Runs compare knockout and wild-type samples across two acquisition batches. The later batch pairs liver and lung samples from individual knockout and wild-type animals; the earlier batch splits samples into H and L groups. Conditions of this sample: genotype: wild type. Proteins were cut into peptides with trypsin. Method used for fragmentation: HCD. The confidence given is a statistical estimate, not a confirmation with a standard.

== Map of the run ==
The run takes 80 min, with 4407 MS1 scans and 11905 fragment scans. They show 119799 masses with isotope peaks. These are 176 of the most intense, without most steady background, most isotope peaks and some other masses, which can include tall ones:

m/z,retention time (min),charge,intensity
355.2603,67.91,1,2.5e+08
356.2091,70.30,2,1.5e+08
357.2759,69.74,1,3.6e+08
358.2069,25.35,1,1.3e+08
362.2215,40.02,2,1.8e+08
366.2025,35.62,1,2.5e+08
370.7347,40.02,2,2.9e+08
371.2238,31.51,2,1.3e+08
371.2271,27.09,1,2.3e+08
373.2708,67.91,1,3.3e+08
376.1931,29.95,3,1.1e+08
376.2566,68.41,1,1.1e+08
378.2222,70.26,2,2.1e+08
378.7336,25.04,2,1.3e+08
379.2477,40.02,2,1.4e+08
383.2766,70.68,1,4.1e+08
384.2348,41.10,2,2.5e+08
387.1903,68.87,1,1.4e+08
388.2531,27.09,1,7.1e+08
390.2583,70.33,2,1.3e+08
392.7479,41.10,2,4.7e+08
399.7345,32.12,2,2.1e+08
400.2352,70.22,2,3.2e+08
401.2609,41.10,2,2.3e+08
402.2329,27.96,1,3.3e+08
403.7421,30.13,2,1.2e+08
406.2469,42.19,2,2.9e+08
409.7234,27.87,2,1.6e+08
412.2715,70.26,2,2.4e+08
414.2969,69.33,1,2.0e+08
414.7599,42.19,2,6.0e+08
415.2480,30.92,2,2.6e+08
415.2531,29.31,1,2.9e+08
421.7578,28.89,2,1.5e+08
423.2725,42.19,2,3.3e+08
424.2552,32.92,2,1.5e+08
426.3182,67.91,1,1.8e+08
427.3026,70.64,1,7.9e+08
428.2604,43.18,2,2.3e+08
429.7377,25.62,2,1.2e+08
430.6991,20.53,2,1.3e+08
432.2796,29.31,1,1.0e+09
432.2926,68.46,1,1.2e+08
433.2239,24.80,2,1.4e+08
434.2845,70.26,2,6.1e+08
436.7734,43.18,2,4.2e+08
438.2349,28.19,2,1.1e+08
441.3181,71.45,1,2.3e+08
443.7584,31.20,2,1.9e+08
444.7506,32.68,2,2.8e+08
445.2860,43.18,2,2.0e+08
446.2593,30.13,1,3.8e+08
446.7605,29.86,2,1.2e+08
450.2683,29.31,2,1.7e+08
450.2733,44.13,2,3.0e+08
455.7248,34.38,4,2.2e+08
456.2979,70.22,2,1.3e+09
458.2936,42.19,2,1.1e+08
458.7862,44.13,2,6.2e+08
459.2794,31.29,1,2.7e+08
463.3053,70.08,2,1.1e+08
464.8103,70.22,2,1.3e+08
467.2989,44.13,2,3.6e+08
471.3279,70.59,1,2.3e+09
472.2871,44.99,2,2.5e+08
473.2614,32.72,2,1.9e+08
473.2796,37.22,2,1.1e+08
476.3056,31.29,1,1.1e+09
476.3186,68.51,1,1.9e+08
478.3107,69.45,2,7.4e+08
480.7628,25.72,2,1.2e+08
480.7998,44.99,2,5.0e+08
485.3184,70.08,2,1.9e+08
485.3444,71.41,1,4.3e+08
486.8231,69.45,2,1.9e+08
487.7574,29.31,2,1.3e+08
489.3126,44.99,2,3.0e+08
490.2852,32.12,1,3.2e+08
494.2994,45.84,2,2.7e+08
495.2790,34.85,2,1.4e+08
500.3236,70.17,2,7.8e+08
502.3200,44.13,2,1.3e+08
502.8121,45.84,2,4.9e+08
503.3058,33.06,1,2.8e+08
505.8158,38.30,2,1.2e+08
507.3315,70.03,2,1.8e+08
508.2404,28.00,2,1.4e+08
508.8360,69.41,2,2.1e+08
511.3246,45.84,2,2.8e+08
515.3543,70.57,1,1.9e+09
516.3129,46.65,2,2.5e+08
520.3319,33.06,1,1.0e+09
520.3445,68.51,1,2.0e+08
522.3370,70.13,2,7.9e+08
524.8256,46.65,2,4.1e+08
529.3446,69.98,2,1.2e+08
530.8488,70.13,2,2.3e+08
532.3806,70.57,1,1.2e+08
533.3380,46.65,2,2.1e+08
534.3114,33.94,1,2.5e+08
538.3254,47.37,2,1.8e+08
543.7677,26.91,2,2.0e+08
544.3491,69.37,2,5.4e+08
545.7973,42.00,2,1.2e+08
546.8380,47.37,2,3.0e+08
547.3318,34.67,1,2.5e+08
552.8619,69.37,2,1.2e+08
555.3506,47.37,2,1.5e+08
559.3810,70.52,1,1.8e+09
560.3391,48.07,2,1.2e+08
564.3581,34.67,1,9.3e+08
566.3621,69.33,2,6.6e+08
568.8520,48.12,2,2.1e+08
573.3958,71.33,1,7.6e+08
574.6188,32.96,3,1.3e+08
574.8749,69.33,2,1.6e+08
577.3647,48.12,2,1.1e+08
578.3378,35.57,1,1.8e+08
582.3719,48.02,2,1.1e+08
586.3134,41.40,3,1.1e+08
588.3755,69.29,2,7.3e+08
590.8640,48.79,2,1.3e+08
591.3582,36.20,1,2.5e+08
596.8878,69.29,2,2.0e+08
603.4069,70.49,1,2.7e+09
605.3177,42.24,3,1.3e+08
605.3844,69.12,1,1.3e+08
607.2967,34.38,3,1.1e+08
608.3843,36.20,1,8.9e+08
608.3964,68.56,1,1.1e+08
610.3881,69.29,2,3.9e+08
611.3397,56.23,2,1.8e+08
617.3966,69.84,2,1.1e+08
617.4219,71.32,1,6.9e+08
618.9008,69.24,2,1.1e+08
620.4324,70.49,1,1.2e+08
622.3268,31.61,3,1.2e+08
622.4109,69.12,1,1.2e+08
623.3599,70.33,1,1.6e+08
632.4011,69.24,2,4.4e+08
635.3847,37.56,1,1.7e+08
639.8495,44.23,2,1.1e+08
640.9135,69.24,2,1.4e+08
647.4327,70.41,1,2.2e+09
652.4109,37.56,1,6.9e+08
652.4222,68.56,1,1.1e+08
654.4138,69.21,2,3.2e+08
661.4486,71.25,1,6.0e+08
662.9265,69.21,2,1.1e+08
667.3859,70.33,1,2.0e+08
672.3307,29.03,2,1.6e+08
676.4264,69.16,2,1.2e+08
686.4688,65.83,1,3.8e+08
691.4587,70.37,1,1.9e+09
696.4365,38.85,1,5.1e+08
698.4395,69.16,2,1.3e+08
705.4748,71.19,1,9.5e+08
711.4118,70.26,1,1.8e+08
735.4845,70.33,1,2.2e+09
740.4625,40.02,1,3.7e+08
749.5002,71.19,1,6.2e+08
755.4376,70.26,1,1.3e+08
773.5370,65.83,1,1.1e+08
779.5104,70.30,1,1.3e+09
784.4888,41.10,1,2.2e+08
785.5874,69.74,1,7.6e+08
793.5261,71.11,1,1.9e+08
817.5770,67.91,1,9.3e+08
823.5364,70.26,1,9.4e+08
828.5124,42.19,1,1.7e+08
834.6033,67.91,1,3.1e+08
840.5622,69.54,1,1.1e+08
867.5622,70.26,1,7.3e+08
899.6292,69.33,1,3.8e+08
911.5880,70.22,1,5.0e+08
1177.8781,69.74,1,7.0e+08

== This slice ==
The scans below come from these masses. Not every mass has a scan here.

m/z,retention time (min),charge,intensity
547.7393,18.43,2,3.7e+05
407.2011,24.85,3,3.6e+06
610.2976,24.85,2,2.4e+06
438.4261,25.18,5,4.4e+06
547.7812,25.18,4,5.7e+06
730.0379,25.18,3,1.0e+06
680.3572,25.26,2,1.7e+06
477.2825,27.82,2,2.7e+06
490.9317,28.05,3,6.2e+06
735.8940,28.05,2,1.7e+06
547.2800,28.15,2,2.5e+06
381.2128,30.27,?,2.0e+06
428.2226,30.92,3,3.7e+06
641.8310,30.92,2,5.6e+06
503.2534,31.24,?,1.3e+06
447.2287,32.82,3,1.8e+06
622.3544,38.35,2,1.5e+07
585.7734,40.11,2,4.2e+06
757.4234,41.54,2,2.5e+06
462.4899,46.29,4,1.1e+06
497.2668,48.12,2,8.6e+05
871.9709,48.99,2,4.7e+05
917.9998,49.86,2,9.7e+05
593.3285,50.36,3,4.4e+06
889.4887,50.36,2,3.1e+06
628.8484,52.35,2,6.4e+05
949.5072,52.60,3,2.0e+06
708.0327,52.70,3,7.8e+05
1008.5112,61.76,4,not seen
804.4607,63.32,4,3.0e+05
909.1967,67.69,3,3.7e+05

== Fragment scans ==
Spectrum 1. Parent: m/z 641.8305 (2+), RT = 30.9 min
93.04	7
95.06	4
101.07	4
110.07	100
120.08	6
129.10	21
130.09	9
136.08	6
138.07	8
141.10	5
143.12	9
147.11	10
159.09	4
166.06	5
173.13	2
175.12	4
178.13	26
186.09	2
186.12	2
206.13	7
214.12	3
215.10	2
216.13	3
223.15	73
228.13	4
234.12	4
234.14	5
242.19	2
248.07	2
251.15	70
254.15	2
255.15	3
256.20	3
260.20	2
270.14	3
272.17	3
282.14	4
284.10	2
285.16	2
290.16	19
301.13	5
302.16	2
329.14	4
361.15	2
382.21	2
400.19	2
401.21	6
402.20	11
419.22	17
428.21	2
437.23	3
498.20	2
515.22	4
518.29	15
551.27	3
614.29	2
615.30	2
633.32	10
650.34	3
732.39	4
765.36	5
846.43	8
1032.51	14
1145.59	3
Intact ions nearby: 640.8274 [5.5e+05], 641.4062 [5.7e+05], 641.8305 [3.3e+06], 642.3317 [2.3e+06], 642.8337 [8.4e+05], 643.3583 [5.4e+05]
Candidate: HLWNVDVQGSK
Reliability: high
Lower-ranked matches: none close
What each peak is: imm(H) at 110.07, a2 at 223.15, b2 at 251.15, y1-H2O at 129.10, y4 at 419.22, y5 at 518.29, y9 at 1032.51, y4-NH3 at 402.20, y6 at 633.32, y1 at 147.11, y1-NH3 at 130.09, y8 at 846.43, y4-H2O at 401.21, b6 at 765.36, internal WN at 301.13, y2 at 234.14, y7 at 732.39, imm(Q) at 101.07, imm(W) at 159.09, internal NVD at 329.14, internal VQ at 228.13, internal WNVD at 515.22, internal NV at 214.12, b3 at 437.23, b4 at 551.27, y2-H2O at 216.13, b5 at 650.34, y10 at 1145.59, internal NVDV at 428.21, internal WNV at 400.19, internal NV-CO at 186.12, internal QG at 186.09, internal VD at 215.10, internal VQG at 285.16

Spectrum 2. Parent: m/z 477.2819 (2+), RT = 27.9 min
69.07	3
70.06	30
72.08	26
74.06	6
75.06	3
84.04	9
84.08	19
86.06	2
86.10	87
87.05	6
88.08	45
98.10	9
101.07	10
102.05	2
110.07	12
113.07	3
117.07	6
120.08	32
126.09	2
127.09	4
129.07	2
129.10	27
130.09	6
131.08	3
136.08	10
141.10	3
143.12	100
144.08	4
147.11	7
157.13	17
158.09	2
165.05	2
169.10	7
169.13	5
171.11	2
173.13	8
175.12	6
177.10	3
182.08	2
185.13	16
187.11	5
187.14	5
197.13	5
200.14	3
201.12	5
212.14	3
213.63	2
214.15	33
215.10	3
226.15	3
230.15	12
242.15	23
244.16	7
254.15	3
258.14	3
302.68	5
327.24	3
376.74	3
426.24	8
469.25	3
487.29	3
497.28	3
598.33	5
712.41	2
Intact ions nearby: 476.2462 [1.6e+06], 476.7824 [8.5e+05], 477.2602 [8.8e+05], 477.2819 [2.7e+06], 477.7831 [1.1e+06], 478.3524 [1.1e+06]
Candidate: unassigned

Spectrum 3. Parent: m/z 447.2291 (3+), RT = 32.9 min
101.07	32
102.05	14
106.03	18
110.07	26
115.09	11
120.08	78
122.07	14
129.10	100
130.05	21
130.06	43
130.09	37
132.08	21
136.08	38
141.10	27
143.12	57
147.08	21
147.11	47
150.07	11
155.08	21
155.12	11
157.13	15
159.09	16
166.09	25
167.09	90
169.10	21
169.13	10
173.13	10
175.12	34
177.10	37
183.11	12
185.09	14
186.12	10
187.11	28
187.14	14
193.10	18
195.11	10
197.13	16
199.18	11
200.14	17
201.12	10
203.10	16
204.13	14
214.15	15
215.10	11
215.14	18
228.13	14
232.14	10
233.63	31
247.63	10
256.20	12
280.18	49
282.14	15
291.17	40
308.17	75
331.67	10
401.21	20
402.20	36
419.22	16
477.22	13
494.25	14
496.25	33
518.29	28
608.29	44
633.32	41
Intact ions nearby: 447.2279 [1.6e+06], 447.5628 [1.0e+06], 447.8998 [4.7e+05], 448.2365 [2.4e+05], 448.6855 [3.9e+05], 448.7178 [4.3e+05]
Compared with scan 1, the neutral mass is about 57.02 Da heavier. The peaks in common include scan 1's y1, y4, y5 and y6. Shifted by that mass: that scan's b2 to 308.17, b3 to 494.25, b4 to 608.29, y2 to 291.17 (y3 here).
Candidate: [Carbamidomethyl]-HLWNVDVQGSK
Reliability: low
Lower-ranked matches: H[Carbamidomethyl]LWNVDVQGSK (very low)
What each peak is for the first candidate: y1-H2O at 129.10, a1 at 167.09, b2 at 308.17, a2 at 280.18, y1 at 147.11, b4 at 608.29, y6 at 633.32, y3 at 291.17, y1-NH3 at 130.09, y4-NH3 at 402.20, imm(Q) at 101.07, y5 at 518.29, imm(H) at 110.07, y4-H2O at 401.21, y4 at 419.22, imm(W) at 159.09, b3 at 494.25, b3²⁺ at 247.63

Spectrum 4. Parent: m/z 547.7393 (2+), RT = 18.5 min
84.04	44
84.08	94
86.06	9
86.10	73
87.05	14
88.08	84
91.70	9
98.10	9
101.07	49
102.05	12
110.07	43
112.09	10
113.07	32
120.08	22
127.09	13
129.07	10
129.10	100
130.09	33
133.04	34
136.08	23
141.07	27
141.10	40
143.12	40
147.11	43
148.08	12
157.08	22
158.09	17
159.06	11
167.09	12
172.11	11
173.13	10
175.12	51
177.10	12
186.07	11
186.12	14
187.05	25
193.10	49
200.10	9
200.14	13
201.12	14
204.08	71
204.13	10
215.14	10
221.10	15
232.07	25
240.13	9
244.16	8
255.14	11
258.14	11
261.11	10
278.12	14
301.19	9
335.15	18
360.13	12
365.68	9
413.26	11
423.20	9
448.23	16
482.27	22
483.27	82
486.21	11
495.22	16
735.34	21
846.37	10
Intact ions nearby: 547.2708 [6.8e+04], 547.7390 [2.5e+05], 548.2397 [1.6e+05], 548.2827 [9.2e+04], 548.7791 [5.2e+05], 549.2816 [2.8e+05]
Candidate: C[Carbamidomethyl]AQGTEIC[Carbamidomethyl]R
Reliability: low
Lower-ranked matches: none close
What each peak is: imm(L/I) at 86.10, a2 at 204.08, y1 at 175.12, imm(Q) at 101.07, imm(E-H2O) at 84.04, a1 at 133.04, b2 at 232.07, y6 at 735.34, y2 at 335.15, y1-NH3 at 158.09, y3 at 448.23, imm(E) at 102.05, b3 at 360.13, y7-NH3 at 846.37, imm(R-NH3) at 112.09, y7-H2O²⁺ at 423.20

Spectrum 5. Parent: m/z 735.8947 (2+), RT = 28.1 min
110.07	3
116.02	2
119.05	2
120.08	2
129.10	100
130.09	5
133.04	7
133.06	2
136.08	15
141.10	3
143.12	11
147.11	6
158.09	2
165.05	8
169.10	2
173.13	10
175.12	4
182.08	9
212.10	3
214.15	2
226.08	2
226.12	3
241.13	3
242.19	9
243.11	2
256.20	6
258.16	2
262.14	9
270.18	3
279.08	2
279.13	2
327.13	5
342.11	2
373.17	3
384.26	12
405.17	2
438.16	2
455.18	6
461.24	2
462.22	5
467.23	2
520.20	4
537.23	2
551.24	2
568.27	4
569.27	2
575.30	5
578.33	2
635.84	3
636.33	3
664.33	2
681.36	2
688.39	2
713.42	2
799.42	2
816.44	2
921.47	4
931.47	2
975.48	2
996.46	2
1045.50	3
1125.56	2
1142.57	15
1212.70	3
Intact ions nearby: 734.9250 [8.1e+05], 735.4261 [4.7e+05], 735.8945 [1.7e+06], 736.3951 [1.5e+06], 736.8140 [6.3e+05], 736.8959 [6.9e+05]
Candidate: SLKPNDQILAEDK
Reliability: high
Lower-ranked matches: none close
What each peak is: y1-H2O at 129.10, y10 at 1142.57, a2 at 173.13, y2 at 262.14, y1 at 147.11, internal PNDQ at 455.18, y5 at 575.30, y1-NH3 at 130.09, y4 at 462.22, internal PND at 327.13, internal PNDQI at 568.27, y11²⁺ iso1 at 636.33, y3-H2O at 373.17, y11²⁺ at 635.84, y6 at 688.39, internal PNDQIL at 681.36, y7-NH3 at 799.42, y8 at 931.47, y7 at 816.44

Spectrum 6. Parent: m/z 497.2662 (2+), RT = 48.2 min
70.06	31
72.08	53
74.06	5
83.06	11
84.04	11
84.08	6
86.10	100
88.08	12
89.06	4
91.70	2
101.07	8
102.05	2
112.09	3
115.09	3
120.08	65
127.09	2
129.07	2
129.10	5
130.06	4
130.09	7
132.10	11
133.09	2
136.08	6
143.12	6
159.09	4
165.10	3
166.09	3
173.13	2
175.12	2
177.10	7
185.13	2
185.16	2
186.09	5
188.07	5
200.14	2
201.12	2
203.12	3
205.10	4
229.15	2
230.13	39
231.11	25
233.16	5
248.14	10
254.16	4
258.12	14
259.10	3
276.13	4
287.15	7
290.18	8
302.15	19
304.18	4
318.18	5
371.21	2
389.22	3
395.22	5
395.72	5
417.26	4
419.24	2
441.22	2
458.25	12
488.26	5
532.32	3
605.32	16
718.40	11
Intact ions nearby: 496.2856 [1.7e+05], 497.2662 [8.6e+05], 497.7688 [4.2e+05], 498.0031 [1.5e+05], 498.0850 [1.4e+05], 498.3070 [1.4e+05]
Candidate: no peptide assigned

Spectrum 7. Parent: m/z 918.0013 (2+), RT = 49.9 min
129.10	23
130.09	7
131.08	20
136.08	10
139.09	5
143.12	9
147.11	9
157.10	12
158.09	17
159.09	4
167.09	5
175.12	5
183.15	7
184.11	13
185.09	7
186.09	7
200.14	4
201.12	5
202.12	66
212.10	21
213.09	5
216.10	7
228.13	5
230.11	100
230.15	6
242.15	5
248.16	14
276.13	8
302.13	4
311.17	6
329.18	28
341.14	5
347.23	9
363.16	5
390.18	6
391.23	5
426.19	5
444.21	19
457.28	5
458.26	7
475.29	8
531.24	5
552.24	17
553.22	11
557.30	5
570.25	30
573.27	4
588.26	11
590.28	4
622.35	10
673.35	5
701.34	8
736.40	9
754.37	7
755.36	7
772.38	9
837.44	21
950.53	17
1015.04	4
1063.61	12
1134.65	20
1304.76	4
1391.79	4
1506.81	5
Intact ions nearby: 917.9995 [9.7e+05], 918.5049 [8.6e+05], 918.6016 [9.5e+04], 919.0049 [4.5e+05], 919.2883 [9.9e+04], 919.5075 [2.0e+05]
Candidate: [Carbamidomethyl]-TAVDSGIALLTNFQVTK
Reliability: low
Lower-ranked matches: none close
What each peak is: b2 at 230.11, a2 at 202.12, b6-H2O at 570.25, b3 at 329.18, y1-H2O at 129.10, b2-H2O at 212.10, y7 at 837.44, y10 at 1134.65, a1 at 131.08, b4 at 444.21, y8 at 950.53, y2 at 248.16, y9 at 1063.61, b6 at 588.26, y5 at 622.35, y3 at 347.23, b8 at 772.38, y6 at 736.40, y1 at 147.11, b7 at 701.34, internal FQ at 276.13, y4 at 475.29, internal TN at 216.10, b8-H2O at 754.37, y1-NH3 at 130.09, y4-NH3 at 458.26, b3-H2O at 311.17, internal NFQ at 390.18, y2-H2O at 230.15, y14 at 1506.81, b4-H2O at 426.19, internal QV at 228.13, internal GIA at 242.15, b5 at 531.24, internal TNF at 363.16, a7 at 673.35, y4-H2O at 457.28, internal VT at 201.12, y12 at 1304.76, y13 at 1391.79, internal QV-CO at 200.14, internal VDS at 302.13

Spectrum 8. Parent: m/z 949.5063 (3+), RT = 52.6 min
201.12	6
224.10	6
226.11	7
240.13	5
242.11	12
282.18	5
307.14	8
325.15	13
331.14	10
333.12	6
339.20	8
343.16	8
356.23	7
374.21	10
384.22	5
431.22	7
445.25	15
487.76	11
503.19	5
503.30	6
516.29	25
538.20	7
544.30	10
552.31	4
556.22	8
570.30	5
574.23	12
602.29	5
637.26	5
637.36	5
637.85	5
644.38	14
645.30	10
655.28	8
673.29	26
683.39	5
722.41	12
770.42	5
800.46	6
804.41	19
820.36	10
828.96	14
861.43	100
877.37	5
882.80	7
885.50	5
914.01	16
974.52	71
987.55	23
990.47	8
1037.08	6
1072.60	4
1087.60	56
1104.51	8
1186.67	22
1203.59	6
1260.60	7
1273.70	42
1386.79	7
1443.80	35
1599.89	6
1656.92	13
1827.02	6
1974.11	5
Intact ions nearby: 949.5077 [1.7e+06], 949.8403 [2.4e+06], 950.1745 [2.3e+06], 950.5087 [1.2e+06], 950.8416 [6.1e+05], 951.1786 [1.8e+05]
Candidate: VTPGSTC[Carbamidomethyl]AVFGLGGVGLSVIIGC[Carbamidomethyl]KAAGAAR
Reliability: high
Lower-ranked matches: none close
What each peak is: y9 at 861.43, y10 at 974.52, y11 at 1087.60, y13 at 1273.70, y15 at 1443.80, y6 at 516.29, y21²⁺ at 987.55, y12 at 1186.67, y8 at 804.41, y20²⁺ at 914.01, y5 at 445.25, y18²⁺ at 828.96, y7 at 644.38, y18 at 1656.92, internal PGSTC[Carbamidomethyl]A at 574.23, internal PGS at 242.11, y15²⁺ at 722.41, y10²⁺ at 487.76, y4 at 374.21, y11²⁺ at 544.30, internal C[Carbamidomethyl]AV at 331.14, internal TPGS at 343.16, y28³⁺ at 882.80, y14 at 1386.79, y9²⁺ at 431.22, y22²⁺ at 1037.08, internal PGS-H2O at 224.10, y17 at 1599.89, y17²⁺ at 800.46, internal TC[Carbamidomethyl]A at 333.12, y20 at 1827.02, y19²⁺ at 885.50, internal PGSTC[Carbamidomethyl] at 503.19, y23²⁺ at 1072.60

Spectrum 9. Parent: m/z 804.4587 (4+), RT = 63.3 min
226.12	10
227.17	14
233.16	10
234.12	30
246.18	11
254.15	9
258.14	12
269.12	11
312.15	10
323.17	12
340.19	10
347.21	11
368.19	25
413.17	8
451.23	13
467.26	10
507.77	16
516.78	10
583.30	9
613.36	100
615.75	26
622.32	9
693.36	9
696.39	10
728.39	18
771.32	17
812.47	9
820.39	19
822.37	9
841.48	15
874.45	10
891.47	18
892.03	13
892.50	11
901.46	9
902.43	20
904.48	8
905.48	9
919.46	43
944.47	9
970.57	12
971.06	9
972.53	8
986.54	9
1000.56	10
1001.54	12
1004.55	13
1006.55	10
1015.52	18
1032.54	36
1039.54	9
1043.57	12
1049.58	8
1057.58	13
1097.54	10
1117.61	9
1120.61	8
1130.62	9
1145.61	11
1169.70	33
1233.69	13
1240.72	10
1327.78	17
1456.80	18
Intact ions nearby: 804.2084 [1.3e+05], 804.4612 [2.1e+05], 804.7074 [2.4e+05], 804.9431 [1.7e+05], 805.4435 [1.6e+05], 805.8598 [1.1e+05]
Candidate: QISRDYGVLLESAGIALRGLFIIDPNGVVK as its M+1 isotope
Reliability: fairly high
Lower-ranked matches: none close
What each peak is: y6 at 613.36, b8 at 919.46, b9 at 1032.54, internal PNGV at 368.19, b8-NH3 at 902.43, b7 at 820.39, b9-NH3 at 1015.52, y7 at 728.39, b9-H2O²⁺ at 507.77, y8 at 841.48, internal LL at 227.17, b8-H2O²⁺ at 451.23, a9 at 1004.55, y19²⁺ at 970.57, internal PNG at 269.12, b10 at 1145.61, y2 at 246.18, internal PNGVV at 467.26, b19²⁺ at 1000.56, b3-NH3 at 312.15, b9²⁺ at 516.78, b21²⁺ at 1130.62, b8-H2O at 901.46

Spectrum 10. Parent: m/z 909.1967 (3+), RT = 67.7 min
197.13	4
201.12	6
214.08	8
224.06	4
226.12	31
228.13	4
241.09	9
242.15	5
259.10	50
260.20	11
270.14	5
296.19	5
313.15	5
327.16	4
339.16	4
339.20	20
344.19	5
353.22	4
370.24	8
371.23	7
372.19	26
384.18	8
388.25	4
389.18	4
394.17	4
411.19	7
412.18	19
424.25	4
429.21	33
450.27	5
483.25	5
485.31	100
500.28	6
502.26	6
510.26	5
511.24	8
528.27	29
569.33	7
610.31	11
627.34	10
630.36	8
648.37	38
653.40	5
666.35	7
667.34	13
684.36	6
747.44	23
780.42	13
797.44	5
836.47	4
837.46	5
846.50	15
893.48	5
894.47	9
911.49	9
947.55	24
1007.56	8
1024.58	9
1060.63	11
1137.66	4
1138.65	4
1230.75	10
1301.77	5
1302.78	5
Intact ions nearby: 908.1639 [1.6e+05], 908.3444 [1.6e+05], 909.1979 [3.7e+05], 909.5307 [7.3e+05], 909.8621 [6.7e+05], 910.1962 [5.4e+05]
Candidate: [Carbamidomethyl]-SNLGVVGLGGLISSLAGLLTVVYPQLK
Reliability: low
Lower-ranked matches: none close
What each peak is: y4 at 485.31, b2 at 259.10, y5 at 648.37, b4 at 429.21, internal PQ at 226.12, b5 at 528.27, b3 at 372.19, y8 at 947.55, y6 at 747.44, internal PQL at 339.20, b4-NH3 at 412.18, y7 at 846.50, b7-NH3 at 667.34, b8-NH3 at 780.42, y9 at 1060.63, y2 at 260.20, b6-NH3 at 610.31, b6 at 627.34, y11 at 1230.75, b10-NH3 at 894.47, b10 at 911.49, b2-H2O at 241.09, b11 at 1024.58, y3-H2O at 370.24, b4-H2O at 411.19, y3-NH3 at 371.23, b7-H2O at 666.35, b7 at 684.36, a5 at 500.28, internal IS at 201.12, y12 iso1 at 1302.78, y12 at 1301.77, b10-H2O at 893.48, internal QL at 242.15, b5-H2O at 510.26, b8 at 797.44, a3 at 344.19, internal NL at 228.13, b12 at 1137.66, y3 at 388.25, internal YPQ at 389.18

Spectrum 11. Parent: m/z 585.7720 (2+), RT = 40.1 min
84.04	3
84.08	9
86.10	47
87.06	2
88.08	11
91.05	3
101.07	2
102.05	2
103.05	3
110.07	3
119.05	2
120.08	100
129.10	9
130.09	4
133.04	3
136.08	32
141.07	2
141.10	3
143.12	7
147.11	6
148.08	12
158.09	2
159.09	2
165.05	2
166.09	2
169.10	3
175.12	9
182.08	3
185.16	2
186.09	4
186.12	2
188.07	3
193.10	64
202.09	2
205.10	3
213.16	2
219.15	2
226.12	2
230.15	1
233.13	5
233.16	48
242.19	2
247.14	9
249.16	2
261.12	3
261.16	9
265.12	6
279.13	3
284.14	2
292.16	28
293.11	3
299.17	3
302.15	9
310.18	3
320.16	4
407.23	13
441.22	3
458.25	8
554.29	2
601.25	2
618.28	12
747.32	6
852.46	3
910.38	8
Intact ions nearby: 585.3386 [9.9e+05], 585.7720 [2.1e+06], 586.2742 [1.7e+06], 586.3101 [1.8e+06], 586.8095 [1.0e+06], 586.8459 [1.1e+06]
Candidate: FLYEC[Carbamidomethyl]PWR
Reliability: high
Lower-ranked matches: none close
What each peak is: imm(F) at 120.08, a2 at 233.16, imm(L/I) at 86.10, imm(Y) at 136.08, y4 at 618.28, y1 at 175.12, b2 at 261.16, y3 at 458.25, y6 at 910.38, y5 at 747.32, internal YE-CO at 265.12, internal YE at 293.11, imm(E-H2O) at 84.04, y3-NH3 at 441.22, imm(C(cam)) at 133.04, imm(W) at 159.09, imm(E) at 102.05, internal PW at 284.14, y1-NH3 at 158.09, y4-NH3 at 601.25

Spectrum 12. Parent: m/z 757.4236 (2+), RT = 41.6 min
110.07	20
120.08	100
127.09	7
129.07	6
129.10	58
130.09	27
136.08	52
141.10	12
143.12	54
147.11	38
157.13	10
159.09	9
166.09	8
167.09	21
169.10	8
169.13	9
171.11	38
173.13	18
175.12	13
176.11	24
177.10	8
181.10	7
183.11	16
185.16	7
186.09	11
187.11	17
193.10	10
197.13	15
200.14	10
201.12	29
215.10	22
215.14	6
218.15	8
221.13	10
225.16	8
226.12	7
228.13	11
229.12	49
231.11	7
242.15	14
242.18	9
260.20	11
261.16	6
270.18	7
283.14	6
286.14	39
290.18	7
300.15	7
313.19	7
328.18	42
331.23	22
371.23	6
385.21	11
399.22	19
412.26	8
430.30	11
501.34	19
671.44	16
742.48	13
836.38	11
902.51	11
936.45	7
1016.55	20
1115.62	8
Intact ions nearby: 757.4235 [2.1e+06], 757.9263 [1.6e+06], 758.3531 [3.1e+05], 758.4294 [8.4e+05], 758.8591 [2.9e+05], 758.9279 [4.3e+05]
Candidate: IDVAVNC[Carbamidomethyl]AGIAVAIK
Reliability: high
Lower-ranked matches: none close
What each peak is: y1-H2O at 129.10, b2 at 229.12, b3 at 328.18, internal DVA at 286.14, y1 at 147.11, a2 at 201.12, y1-NH3 at 130.09, y3 at 331.23, y10 at 1016.55, b4 at 399.22, y5 at 501.34, y7 at 671.44, internal AGI at 242.15, y8 at 742.48, y4 at 430.30, y2 at 260.20, internal DVAV at 385.21, y9 at 902.51, y2-H2O at 242.18, y11 at 1115.62, internal AGIA at 313.19, internal VAV at 270.18, a4 at 371.23

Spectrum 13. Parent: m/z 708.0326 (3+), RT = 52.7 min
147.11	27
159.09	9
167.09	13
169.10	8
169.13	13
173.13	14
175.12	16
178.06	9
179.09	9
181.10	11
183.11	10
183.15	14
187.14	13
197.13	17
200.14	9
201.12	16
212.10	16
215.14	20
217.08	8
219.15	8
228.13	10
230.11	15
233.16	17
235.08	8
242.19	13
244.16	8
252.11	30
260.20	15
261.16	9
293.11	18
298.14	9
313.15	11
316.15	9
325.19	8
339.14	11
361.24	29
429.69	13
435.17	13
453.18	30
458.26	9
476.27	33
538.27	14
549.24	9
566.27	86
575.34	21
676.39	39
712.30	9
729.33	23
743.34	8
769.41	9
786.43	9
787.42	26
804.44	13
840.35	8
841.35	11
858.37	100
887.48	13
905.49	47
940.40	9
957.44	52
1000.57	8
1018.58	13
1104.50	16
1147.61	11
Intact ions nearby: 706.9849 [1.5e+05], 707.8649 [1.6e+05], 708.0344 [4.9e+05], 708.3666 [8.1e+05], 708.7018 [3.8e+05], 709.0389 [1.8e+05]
Candidate: [Carbamidomethyl]-GHSNIYEVFLTQTVDTLK
Reliability: medium
Lower-ranked matches: none close
What each peak is: b7 at 858.37, b5 at 566.27, b8 at 957.44, y8 at 905.49, y6 at 676.39, y4 at 476.27, b2 at 252.11, b4 at 453.18, y3 at 361.24, y1 at 147.11, y7-NH3 at 787.42, b6 at 729.33, y5 at 575.34, internal LT at 215.14, internal YE at 293.11, internal FL-CO at 233.16, internal LT-H2O at 197.13, b9 at 1104.50, internal TQ-H2O at 212.10, internal TV at 201.12, y2 at 260.20, internal TQ at 230.11, a5 at 538.27, internal TV-CO at 173.13, y7 at 804.44, y2-H2O at 242.19, y8-H2O at 887.48, internal LT-CO at 187.14, b4-H2O at 435.17, b7²⁺ at 429.69, y9 at 1018.58, b7-NH3 at 841.35, b3 at 339.14, internal TV-H2O at 183.11, internal NI at 228.13, b6-NH3 at 712.30, y7-H2O at 786.43, b5-NH3 at 549.24, internal TVD-H2O at 298.14, y4-H2O at 458.26, internal NI-CO at 200.14, internal FL at 261.16, internal TVD at 316.15, y9-H2O at 1000.57, internal DT at 217.08

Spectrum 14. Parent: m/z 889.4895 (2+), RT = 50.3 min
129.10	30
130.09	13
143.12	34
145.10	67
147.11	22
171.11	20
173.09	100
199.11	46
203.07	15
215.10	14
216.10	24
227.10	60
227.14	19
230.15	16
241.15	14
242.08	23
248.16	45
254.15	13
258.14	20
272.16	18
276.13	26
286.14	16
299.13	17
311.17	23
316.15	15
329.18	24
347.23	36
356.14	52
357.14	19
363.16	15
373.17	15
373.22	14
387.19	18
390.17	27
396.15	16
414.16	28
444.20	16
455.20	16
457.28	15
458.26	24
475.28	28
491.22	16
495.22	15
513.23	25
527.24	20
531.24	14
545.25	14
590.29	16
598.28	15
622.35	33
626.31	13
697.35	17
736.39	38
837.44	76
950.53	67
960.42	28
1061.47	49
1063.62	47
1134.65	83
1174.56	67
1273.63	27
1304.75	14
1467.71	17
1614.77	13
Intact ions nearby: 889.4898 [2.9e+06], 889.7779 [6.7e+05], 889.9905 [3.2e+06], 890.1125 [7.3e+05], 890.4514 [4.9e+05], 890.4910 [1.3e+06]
Candidate: TAVDSGIALLTNFQVTK
Reliability: high
Lower-ranked matches: none close
What each peak is: b2 at 173.09, y10 at 1134.65, y7 at 837.44, a2 at 145.10, y8 at 950.53, y2 at 248.16, y6 at 736.39, y3 at 347.23, y5 at 622.35, y1-H2O at 129.10, y4 at 475.28, internal NFQ at 390.17, internal FQ at 276.13, b6-H2O at 513.23, internal LTN at 329.18, internal TN at 216.10, y4-NH3 at 458.26, internal LTN-H2O at 311.17, y1 at 147.11, internal SGI at 258.14, b3 at 272.16, b4 at 387.19, b8-H2O at 697.35, internal TNFQ at 491.22, y2-H2O at 230.15, internal AVD at 286.14, internal DS at 203.07, internal TNF at 363.16, y4-H2O at 457.28, y12 at 1304.75, internal VD at 215.10, b6 at 531.24, y1-NH3 at 130.09, b3-H2O at 254.15, b7-H2O at 626.31
Probable co-eluting peptide: VAPEEVSEVIFGHVLTAGC[Carbamidomethyl]GQNPTR, 3+, precursor 889.78. Ions: b2 at 171.11, y3 at 373.22, y9 at 960.42, y10 at 1061.47, y11 at 1174.56, y12 at 1273.63, y14 at 1467.71, y15 at 1614.77

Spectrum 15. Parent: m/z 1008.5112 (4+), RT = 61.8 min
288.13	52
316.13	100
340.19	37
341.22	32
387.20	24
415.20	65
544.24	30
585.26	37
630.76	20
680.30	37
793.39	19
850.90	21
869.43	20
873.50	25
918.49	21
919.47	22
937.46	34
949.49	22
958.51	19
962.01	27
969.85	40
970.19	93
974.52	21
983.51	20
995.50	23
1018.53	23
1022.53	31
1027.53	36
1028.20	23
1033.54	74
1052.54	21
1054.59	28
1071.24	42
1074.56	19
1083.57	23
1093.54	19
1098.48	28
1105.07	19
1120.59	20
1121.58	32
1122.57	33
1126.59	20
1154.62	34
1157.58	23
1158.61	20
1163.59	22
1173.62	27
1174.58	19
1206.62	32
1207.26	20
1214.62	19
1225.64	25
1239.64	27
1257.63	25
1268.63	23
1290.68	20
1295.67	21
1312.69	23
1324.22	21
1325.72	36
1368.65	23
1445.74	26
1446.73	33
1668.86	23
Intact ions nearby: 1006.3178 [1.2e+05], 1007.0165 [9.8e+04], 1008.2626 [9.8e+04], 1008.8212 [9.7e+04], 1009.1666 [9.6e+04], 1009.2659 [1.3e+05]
Candidate: unknown

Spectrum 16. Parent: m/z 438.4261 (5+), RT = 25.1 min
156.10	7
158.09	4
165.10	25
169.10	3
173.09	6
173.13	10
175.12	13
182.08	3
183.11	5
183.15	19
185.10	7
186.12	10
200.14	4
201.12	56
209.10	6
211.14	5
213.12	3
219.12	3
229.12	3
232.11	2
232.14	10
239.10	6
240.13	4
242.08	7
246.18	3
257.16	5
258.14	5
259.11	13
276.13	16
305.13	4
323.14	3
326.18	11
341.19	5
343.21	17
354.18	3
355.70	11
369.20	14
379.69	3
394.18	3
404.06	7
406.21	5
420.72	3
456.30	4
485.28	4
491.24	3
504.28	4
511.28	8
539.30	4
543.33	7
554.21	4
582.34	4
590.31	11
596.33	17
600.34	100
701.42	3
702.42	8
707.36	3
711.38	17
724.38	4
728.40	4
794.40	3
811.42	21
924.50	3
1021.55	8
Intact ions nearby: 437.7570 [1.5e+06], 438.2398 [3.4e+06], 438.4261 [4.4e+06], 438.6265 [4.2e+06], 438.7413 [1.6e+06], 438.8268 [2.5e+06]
Candidate: DINAHAC[Carbamidomethyl]VTGKPISQGGIHGR
Reliability: high
Lower-ranked matches: none close
What each peak is: a2 at 201.12, y8 at 811.42, y6 at 596.33, b5²⁺ at 276.13, y3 at 369.20, y1 at 175.12, y2 at 232.14, y10²⁺ at 511.28, y10 at 1021.55, y3²⁺ at 185.10, y10³⁺ at 341.19, y8²⁺ at 406.21, internal VTG at 258.14, y5 at 539.30, y1-NH3 at 158.09, internal VTG-H2O at 240.13, y7 at 724.38, internal NAHA at 394.18, y8-NH3 at 794.40, y7-NH3²⁺ at 354.18, y9 at 924.50, y7-NH3 at 707.36, b2 at 229.12

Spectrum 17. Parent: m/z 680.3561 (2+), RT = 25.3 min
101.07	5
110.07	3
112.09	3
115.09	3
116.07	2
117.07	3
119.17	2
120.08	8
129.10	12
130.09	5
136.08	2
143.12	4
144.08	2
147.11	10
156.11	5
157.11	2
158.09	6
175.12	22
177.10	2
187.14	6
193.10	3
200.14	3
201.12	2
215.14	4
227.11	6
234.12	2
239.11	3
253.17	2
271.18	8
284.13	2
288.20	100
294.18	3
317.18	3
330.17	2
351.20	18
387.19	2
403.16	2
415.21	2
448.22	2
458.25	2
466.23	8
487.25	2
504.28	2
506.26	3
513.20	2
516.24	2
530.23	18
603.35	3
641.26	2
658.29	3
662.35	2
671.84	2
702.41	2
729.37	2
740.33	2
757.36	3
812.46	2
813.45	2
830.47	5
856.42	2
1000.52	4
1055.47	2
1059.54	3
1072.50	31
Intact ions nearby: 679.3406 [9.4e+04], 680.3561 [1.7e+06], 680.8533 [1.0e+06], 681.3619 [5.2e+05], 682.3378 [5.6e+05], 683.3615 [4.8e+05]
Candidate: [Carbamidomethyl]-SRNDQVVTDLR
Reliability: low
Lower-ranked matches: none close
What each peak is: y2 at 288.20, b9 at 1072.50, y1 at 175.12, b4 at 530.23, y2-NH3 at 271.18, y1-NH3 at 158.09, y7 at 830.47, imm(Q) at 101.07, y5 at 603.35, b6 at 757.36, a1 at 117.07, b5 at 658.29, imm(R-NH3) at 112.09, y9 at 1059.54, b2-NH3 at 284.13, b4-NH3 at 513.20, b9-NH3 at 1055.47, internal VT at 201.12, b5-NH3 at 641.26, b7 at 856.42, b6-NH3 at 740.33, b3 at 415.21, y4 at 504.28, y1-H2O at 157.11, y6 at 702.41, y4-NH3 at 487.25, a6 at 729.37, y7-H2O at 812.46, internal TDL at 330.17, prec-NH3²⁺ at 671.84

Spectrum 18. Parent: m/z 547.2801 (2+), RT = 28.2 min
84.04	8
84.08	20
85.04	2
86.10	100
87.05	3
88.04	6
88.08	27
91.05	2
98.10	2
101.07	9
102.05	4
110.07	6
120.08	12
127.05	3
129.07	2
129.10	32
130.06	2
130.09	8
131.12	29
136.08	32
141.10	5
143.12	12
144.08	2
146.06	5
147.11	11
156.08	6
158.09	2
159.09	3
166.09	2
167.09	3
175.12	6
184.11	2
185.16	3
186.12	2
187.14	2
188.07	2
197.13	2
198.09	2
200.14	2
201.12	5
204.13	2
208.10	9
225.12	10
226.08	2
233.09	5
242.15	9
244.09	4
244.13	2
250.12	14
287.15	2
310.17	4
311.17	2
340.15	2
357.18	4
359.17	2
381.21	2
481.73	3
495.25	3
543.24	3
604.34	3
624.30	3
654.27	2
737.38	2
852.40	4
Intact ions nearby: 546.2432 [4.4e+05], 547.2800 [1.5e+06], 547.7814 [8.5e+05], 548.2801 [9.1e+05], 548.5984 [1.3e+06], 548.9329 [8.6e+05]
Candidate: LQDIENAYK
Reliability: high
Lower-ranked matches: none close
What each peak is: imm(L/I) at 86.10, y1-H2O at 129.10, imm(Y) at 136.08, imm(K-NH3) at 84.08, y1 at 147.11, b2-NH3 at 225.12, imm(Q) at 101.07, b2 at 242.15, y1-NH3 at 130.09, imm(E-H2O) at 84.04, imm(D) at 88.04, y2 at 310.17, y7 at 852.40, internal QD at 244.09, b3 at 357.18, imm(E) at 102.05, y5 at 624.30, imm(N) at 87.05, y4 at 495.25, y8-H2O²⁺ at 481.73, y3 at 381.21, y6 at 737.38, b3-NH3 at 340.15

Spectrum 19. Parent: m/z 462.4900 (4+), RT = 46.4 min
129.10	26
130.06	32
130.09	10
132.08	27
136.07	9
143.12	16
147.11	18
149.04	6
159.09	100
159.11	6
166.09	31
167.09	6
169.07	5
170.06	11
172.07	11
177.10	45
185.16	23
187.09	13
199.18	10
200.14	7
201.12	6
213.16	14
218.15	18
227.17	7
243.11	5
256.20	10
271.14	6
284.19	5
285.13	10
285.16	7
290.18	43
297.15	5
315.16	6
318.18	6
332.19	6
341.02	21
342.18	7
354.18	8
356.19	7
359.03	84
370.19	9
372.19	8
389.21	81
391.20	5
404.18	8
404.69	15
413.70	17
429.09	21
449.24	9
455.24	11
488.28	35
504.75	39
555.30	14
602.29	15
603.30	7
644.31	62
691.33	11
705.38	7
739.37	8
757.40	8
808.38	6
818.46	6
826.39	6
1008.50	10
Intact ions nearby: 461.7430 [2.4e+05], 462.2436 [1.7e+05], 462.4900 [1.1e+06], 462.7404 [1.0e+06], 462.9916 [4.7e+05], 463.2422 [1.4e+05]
Candidate: [Carbamidomethyl]-FLHFHSVTFWVGNAK
Reliability: medium
Lower-ranked matches: none close
What each peak is: imm(W) at 159.09, y4 at 389.21, a1 at 177.10, a2 at 290.18, b8-H2O²⁺ at 504.75, y5 at 488.28, y1-H2O at 129.10, y2 at 218.15, y1 at 147.11, b6²⁺ at 413.70, b6-H2O²⁺ at 404.69, internal GN at 172.07, b3 at 455.24, b8-H2O at 1008.50, y1-NH3 at 130.09, internal HF at 285.13, b5²⁺ at 370.19, y4-NH3 at 372.19, b5 at 739.37, internal VGNA at 342.18, y2-H2O at 200.14, y3-NH3 at 315.16, y2-NH3 at 201.12, internal VGN at 271.14, b2 at 318.18, b6 at 826.39, y3 at 332.19, b6-H2O at 808.38, internal GNA at 243.11

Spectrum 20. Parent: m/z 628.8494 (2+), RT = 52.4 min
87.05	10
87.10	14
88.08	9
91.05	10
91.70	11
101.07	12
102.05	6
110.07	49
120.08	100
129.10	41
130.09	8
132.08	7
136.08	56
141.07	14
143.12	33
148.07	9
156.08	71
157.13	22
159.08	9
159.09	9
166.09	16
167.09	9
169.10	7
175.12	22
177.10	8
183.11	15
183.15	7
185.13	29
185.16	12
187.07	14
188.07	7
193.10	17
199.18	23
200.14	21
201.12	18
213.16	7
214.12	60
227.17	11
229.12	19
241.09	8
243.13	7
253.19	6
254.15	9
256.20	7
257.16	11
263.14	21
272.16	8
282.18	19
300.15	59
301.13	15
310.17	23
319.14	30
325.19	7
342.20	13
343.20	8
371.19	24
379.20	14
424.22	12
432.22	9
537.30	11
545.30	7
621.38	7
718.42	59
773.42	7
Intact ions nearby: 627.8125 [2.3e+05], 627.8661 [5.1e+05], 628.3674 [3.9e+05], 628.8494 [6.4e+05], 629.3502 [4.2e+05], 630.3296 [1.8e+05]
Candidate: ADIALVELLYH
Reliability: high
Lower-ranked matches: none close
What each peak is: y1 at 156.08, b3 at 300.15, imm(Y) at 136.08, imm(H) at 110.07, y2 at 319.14, b4 at 371.19, y2-H2O at 301.13, b2 at 187.07, internal LVE at 342.20, a2 at 159.08, y3 at 432.22, a4 at 343.20, a3 at 272.16, y6 at 773.42, y4 at 545.30, imm(E) at 102.05

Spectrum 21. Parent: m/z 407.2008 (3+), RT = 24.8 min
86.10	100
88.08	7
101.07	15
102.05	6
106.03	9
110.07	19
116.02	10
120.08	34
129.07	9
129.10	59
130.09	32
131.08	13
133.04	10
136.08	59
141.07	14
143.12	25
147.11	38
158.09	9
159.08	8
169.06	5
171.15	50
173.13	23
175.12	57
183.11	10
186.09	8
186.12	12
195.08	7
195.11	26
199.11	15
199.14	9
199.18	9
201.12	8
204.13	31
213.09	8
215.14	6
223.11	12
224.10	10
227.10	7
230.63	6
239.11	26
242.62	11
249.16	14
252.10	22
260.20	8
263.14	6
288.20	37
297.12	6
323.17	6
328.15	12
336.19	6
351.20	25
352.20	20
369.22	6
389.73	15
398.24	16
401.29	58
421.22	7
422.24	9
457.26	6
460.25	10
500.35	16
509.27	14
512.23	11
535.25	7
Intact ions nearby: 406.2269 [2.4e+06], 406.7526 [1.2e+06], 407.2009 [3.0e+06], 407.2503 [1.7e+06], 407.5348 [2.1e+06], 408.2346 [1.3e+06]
Candidate: THIC[Carbamidomethyl]AGASAFGK
Reliability: high
Lower-ranked matches: none close
What each peak is: imm(L/I) at 86.10, y1-H2O at 129.10, y1 at 147.11, imm(F) at 120.08, y1-NH3 at 130.09, y2 at 204.13, b2 at 239.11, y3 at 351.20, b3 at 352.20, imm(H) at 110.07, y5 at 509.27, y2-H2O at 186.12, b4 at 512.23, imm(C(cam)) at 133.04, y4 at 422.24

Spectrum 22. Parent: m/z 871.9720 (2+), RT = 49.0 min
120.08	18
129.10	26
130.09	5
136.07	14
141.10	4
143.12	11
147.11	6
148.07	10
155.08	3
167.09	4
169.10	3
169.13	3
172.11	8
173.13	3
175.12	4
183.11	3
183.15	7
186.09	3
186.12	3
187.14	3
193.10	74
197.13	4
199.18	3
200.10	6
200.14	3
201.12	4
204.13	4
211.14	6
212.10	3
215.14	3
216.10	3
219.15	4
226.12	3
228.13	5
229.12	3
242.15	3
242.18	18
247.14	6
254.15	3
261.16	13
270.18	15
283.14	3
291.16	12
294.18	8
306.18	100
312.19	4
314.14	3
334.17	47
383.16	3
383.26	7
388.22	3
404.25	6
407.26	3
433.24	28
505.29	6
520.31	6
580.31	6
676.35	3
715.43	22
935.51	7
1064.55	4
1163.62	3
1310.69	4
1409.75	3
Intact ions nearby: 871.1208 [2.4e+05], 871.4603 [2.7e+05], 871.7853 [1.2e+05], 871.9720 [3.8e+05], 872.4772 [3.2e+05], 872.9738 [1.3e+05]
Candidate: [Carbamidomethyl]-YIVFVEGYPLTISGK
Reliability: medium
Lower-ranked matches: none close
What each peak is: a2 at 306.18, a1 at 193.10, b2 at 334.17, b3 at 433.24, y1-H2O at 129.10, y7 at 715.43, imm(F) at 120.08, imm(Y) at 136.07, y3 at 291.16, internal PLT-H2O at 294.18, internal PL-CO at 183.15, y9 at 935.51, y5 at 505.29, y1 at 147.11, y4 at 404.25, internal VF at 247.14, internal PL at 211.14, b4 at 580.31, y1-NH3 at 130.09, internal PLT at 312.19, internal VF-CO at 219.15, internal IS at 201.12, y2 at 204.13, y10 at 1064.55, y12 at 1310.69, internal LT-H2O at 197.13, internal VE at 229.12, internal LT at 215.14, internal IS-CO at 173.13, internal IS-H2O at 183.11, y2-H2O at 186.12, y11 at 1163.62, internal LT-CO at 187.14, y13 at 1409.75

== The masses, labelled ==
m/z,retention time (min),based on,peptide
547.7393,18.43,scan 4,C[Carbamidomethyl]AQGTEIC[Carbamidomethyl]R (uncertain)
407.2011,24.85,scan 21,THIC[Carbamidomethyl]AGASAFGK
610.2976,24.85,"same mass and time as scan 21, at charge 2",THIC[Carbamidomethyl]AGASAFGK
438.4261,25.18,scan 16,DINAHAC[Carbamidomethyl]VTGKPISQGGIHGR
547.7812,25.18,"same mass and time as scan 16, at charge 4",DINAHAC[Carbamidomethyl]VTGKPISQGGIHGR
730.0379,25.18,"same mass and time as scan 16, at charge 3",DINAHAC[Carbamidomethyl]VTGKPISQGGIHGR
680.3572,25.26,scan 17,[Carbamidomethyl]-SRNDQVVTDLR (only a guess)
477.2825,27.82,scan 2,unknown
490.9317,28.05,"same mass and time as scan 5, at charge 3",SLKPNDQILAEDK
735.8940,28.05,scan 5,SLKPNDQILAEDK
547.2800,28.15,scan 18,LQDIENAYK
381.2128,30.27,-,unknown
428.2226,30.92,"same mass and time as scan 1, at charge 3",HLWNVDVQGSK
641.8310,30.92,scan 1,HLWNVDVQGSK
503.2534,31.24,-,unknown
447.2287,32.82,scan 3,[Carbamidomethyl]-HLWNVDVQGSK (uncertain)
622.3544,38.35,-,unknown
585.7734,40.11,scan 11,FLYEC[Carbamidomethyl]PWR
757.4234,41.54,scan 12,IDVAVNC[Carbamidomethyl]AGIAVAIK
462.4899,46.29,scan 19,[Carbamidomethyl]-FLHFHSVTFWVGNAK (uncertain)
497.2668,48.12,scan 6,unknown
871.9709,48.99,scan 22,[Carbamidomethyl]-YIVFVEGYPLTISGK (uncertain)
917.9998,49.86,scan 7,[Carbamidomethyl]-TAVDSGIALLTNFQVTK (uncertain)
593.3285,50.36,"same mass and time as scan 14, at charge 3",TAVDSGIALLTNFQVTK
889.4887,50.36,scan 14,TAVDSGIALLTNFQVTK
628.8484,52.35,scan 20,ADIALVELLYH
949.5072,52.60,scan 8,VTPGSTC[Carbamidomethyl]AVFGLGGVGLSVIIGC[Carbamidomethyl]KAAGAAR
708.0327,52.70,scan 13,[Carbamidomethyl]-GHSNIYEVFLTQTVDTLK (uncertain)
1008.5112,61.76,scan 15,unknown
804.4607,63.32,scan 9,QISRDYGVLLESAGIALRGLFIIDPNGVVK as its M+1 isotope
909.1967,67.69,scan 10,[Carbamidomethyl]-SNLGVVGLGGLISSLAGLLTVVYPQLK (uncertain)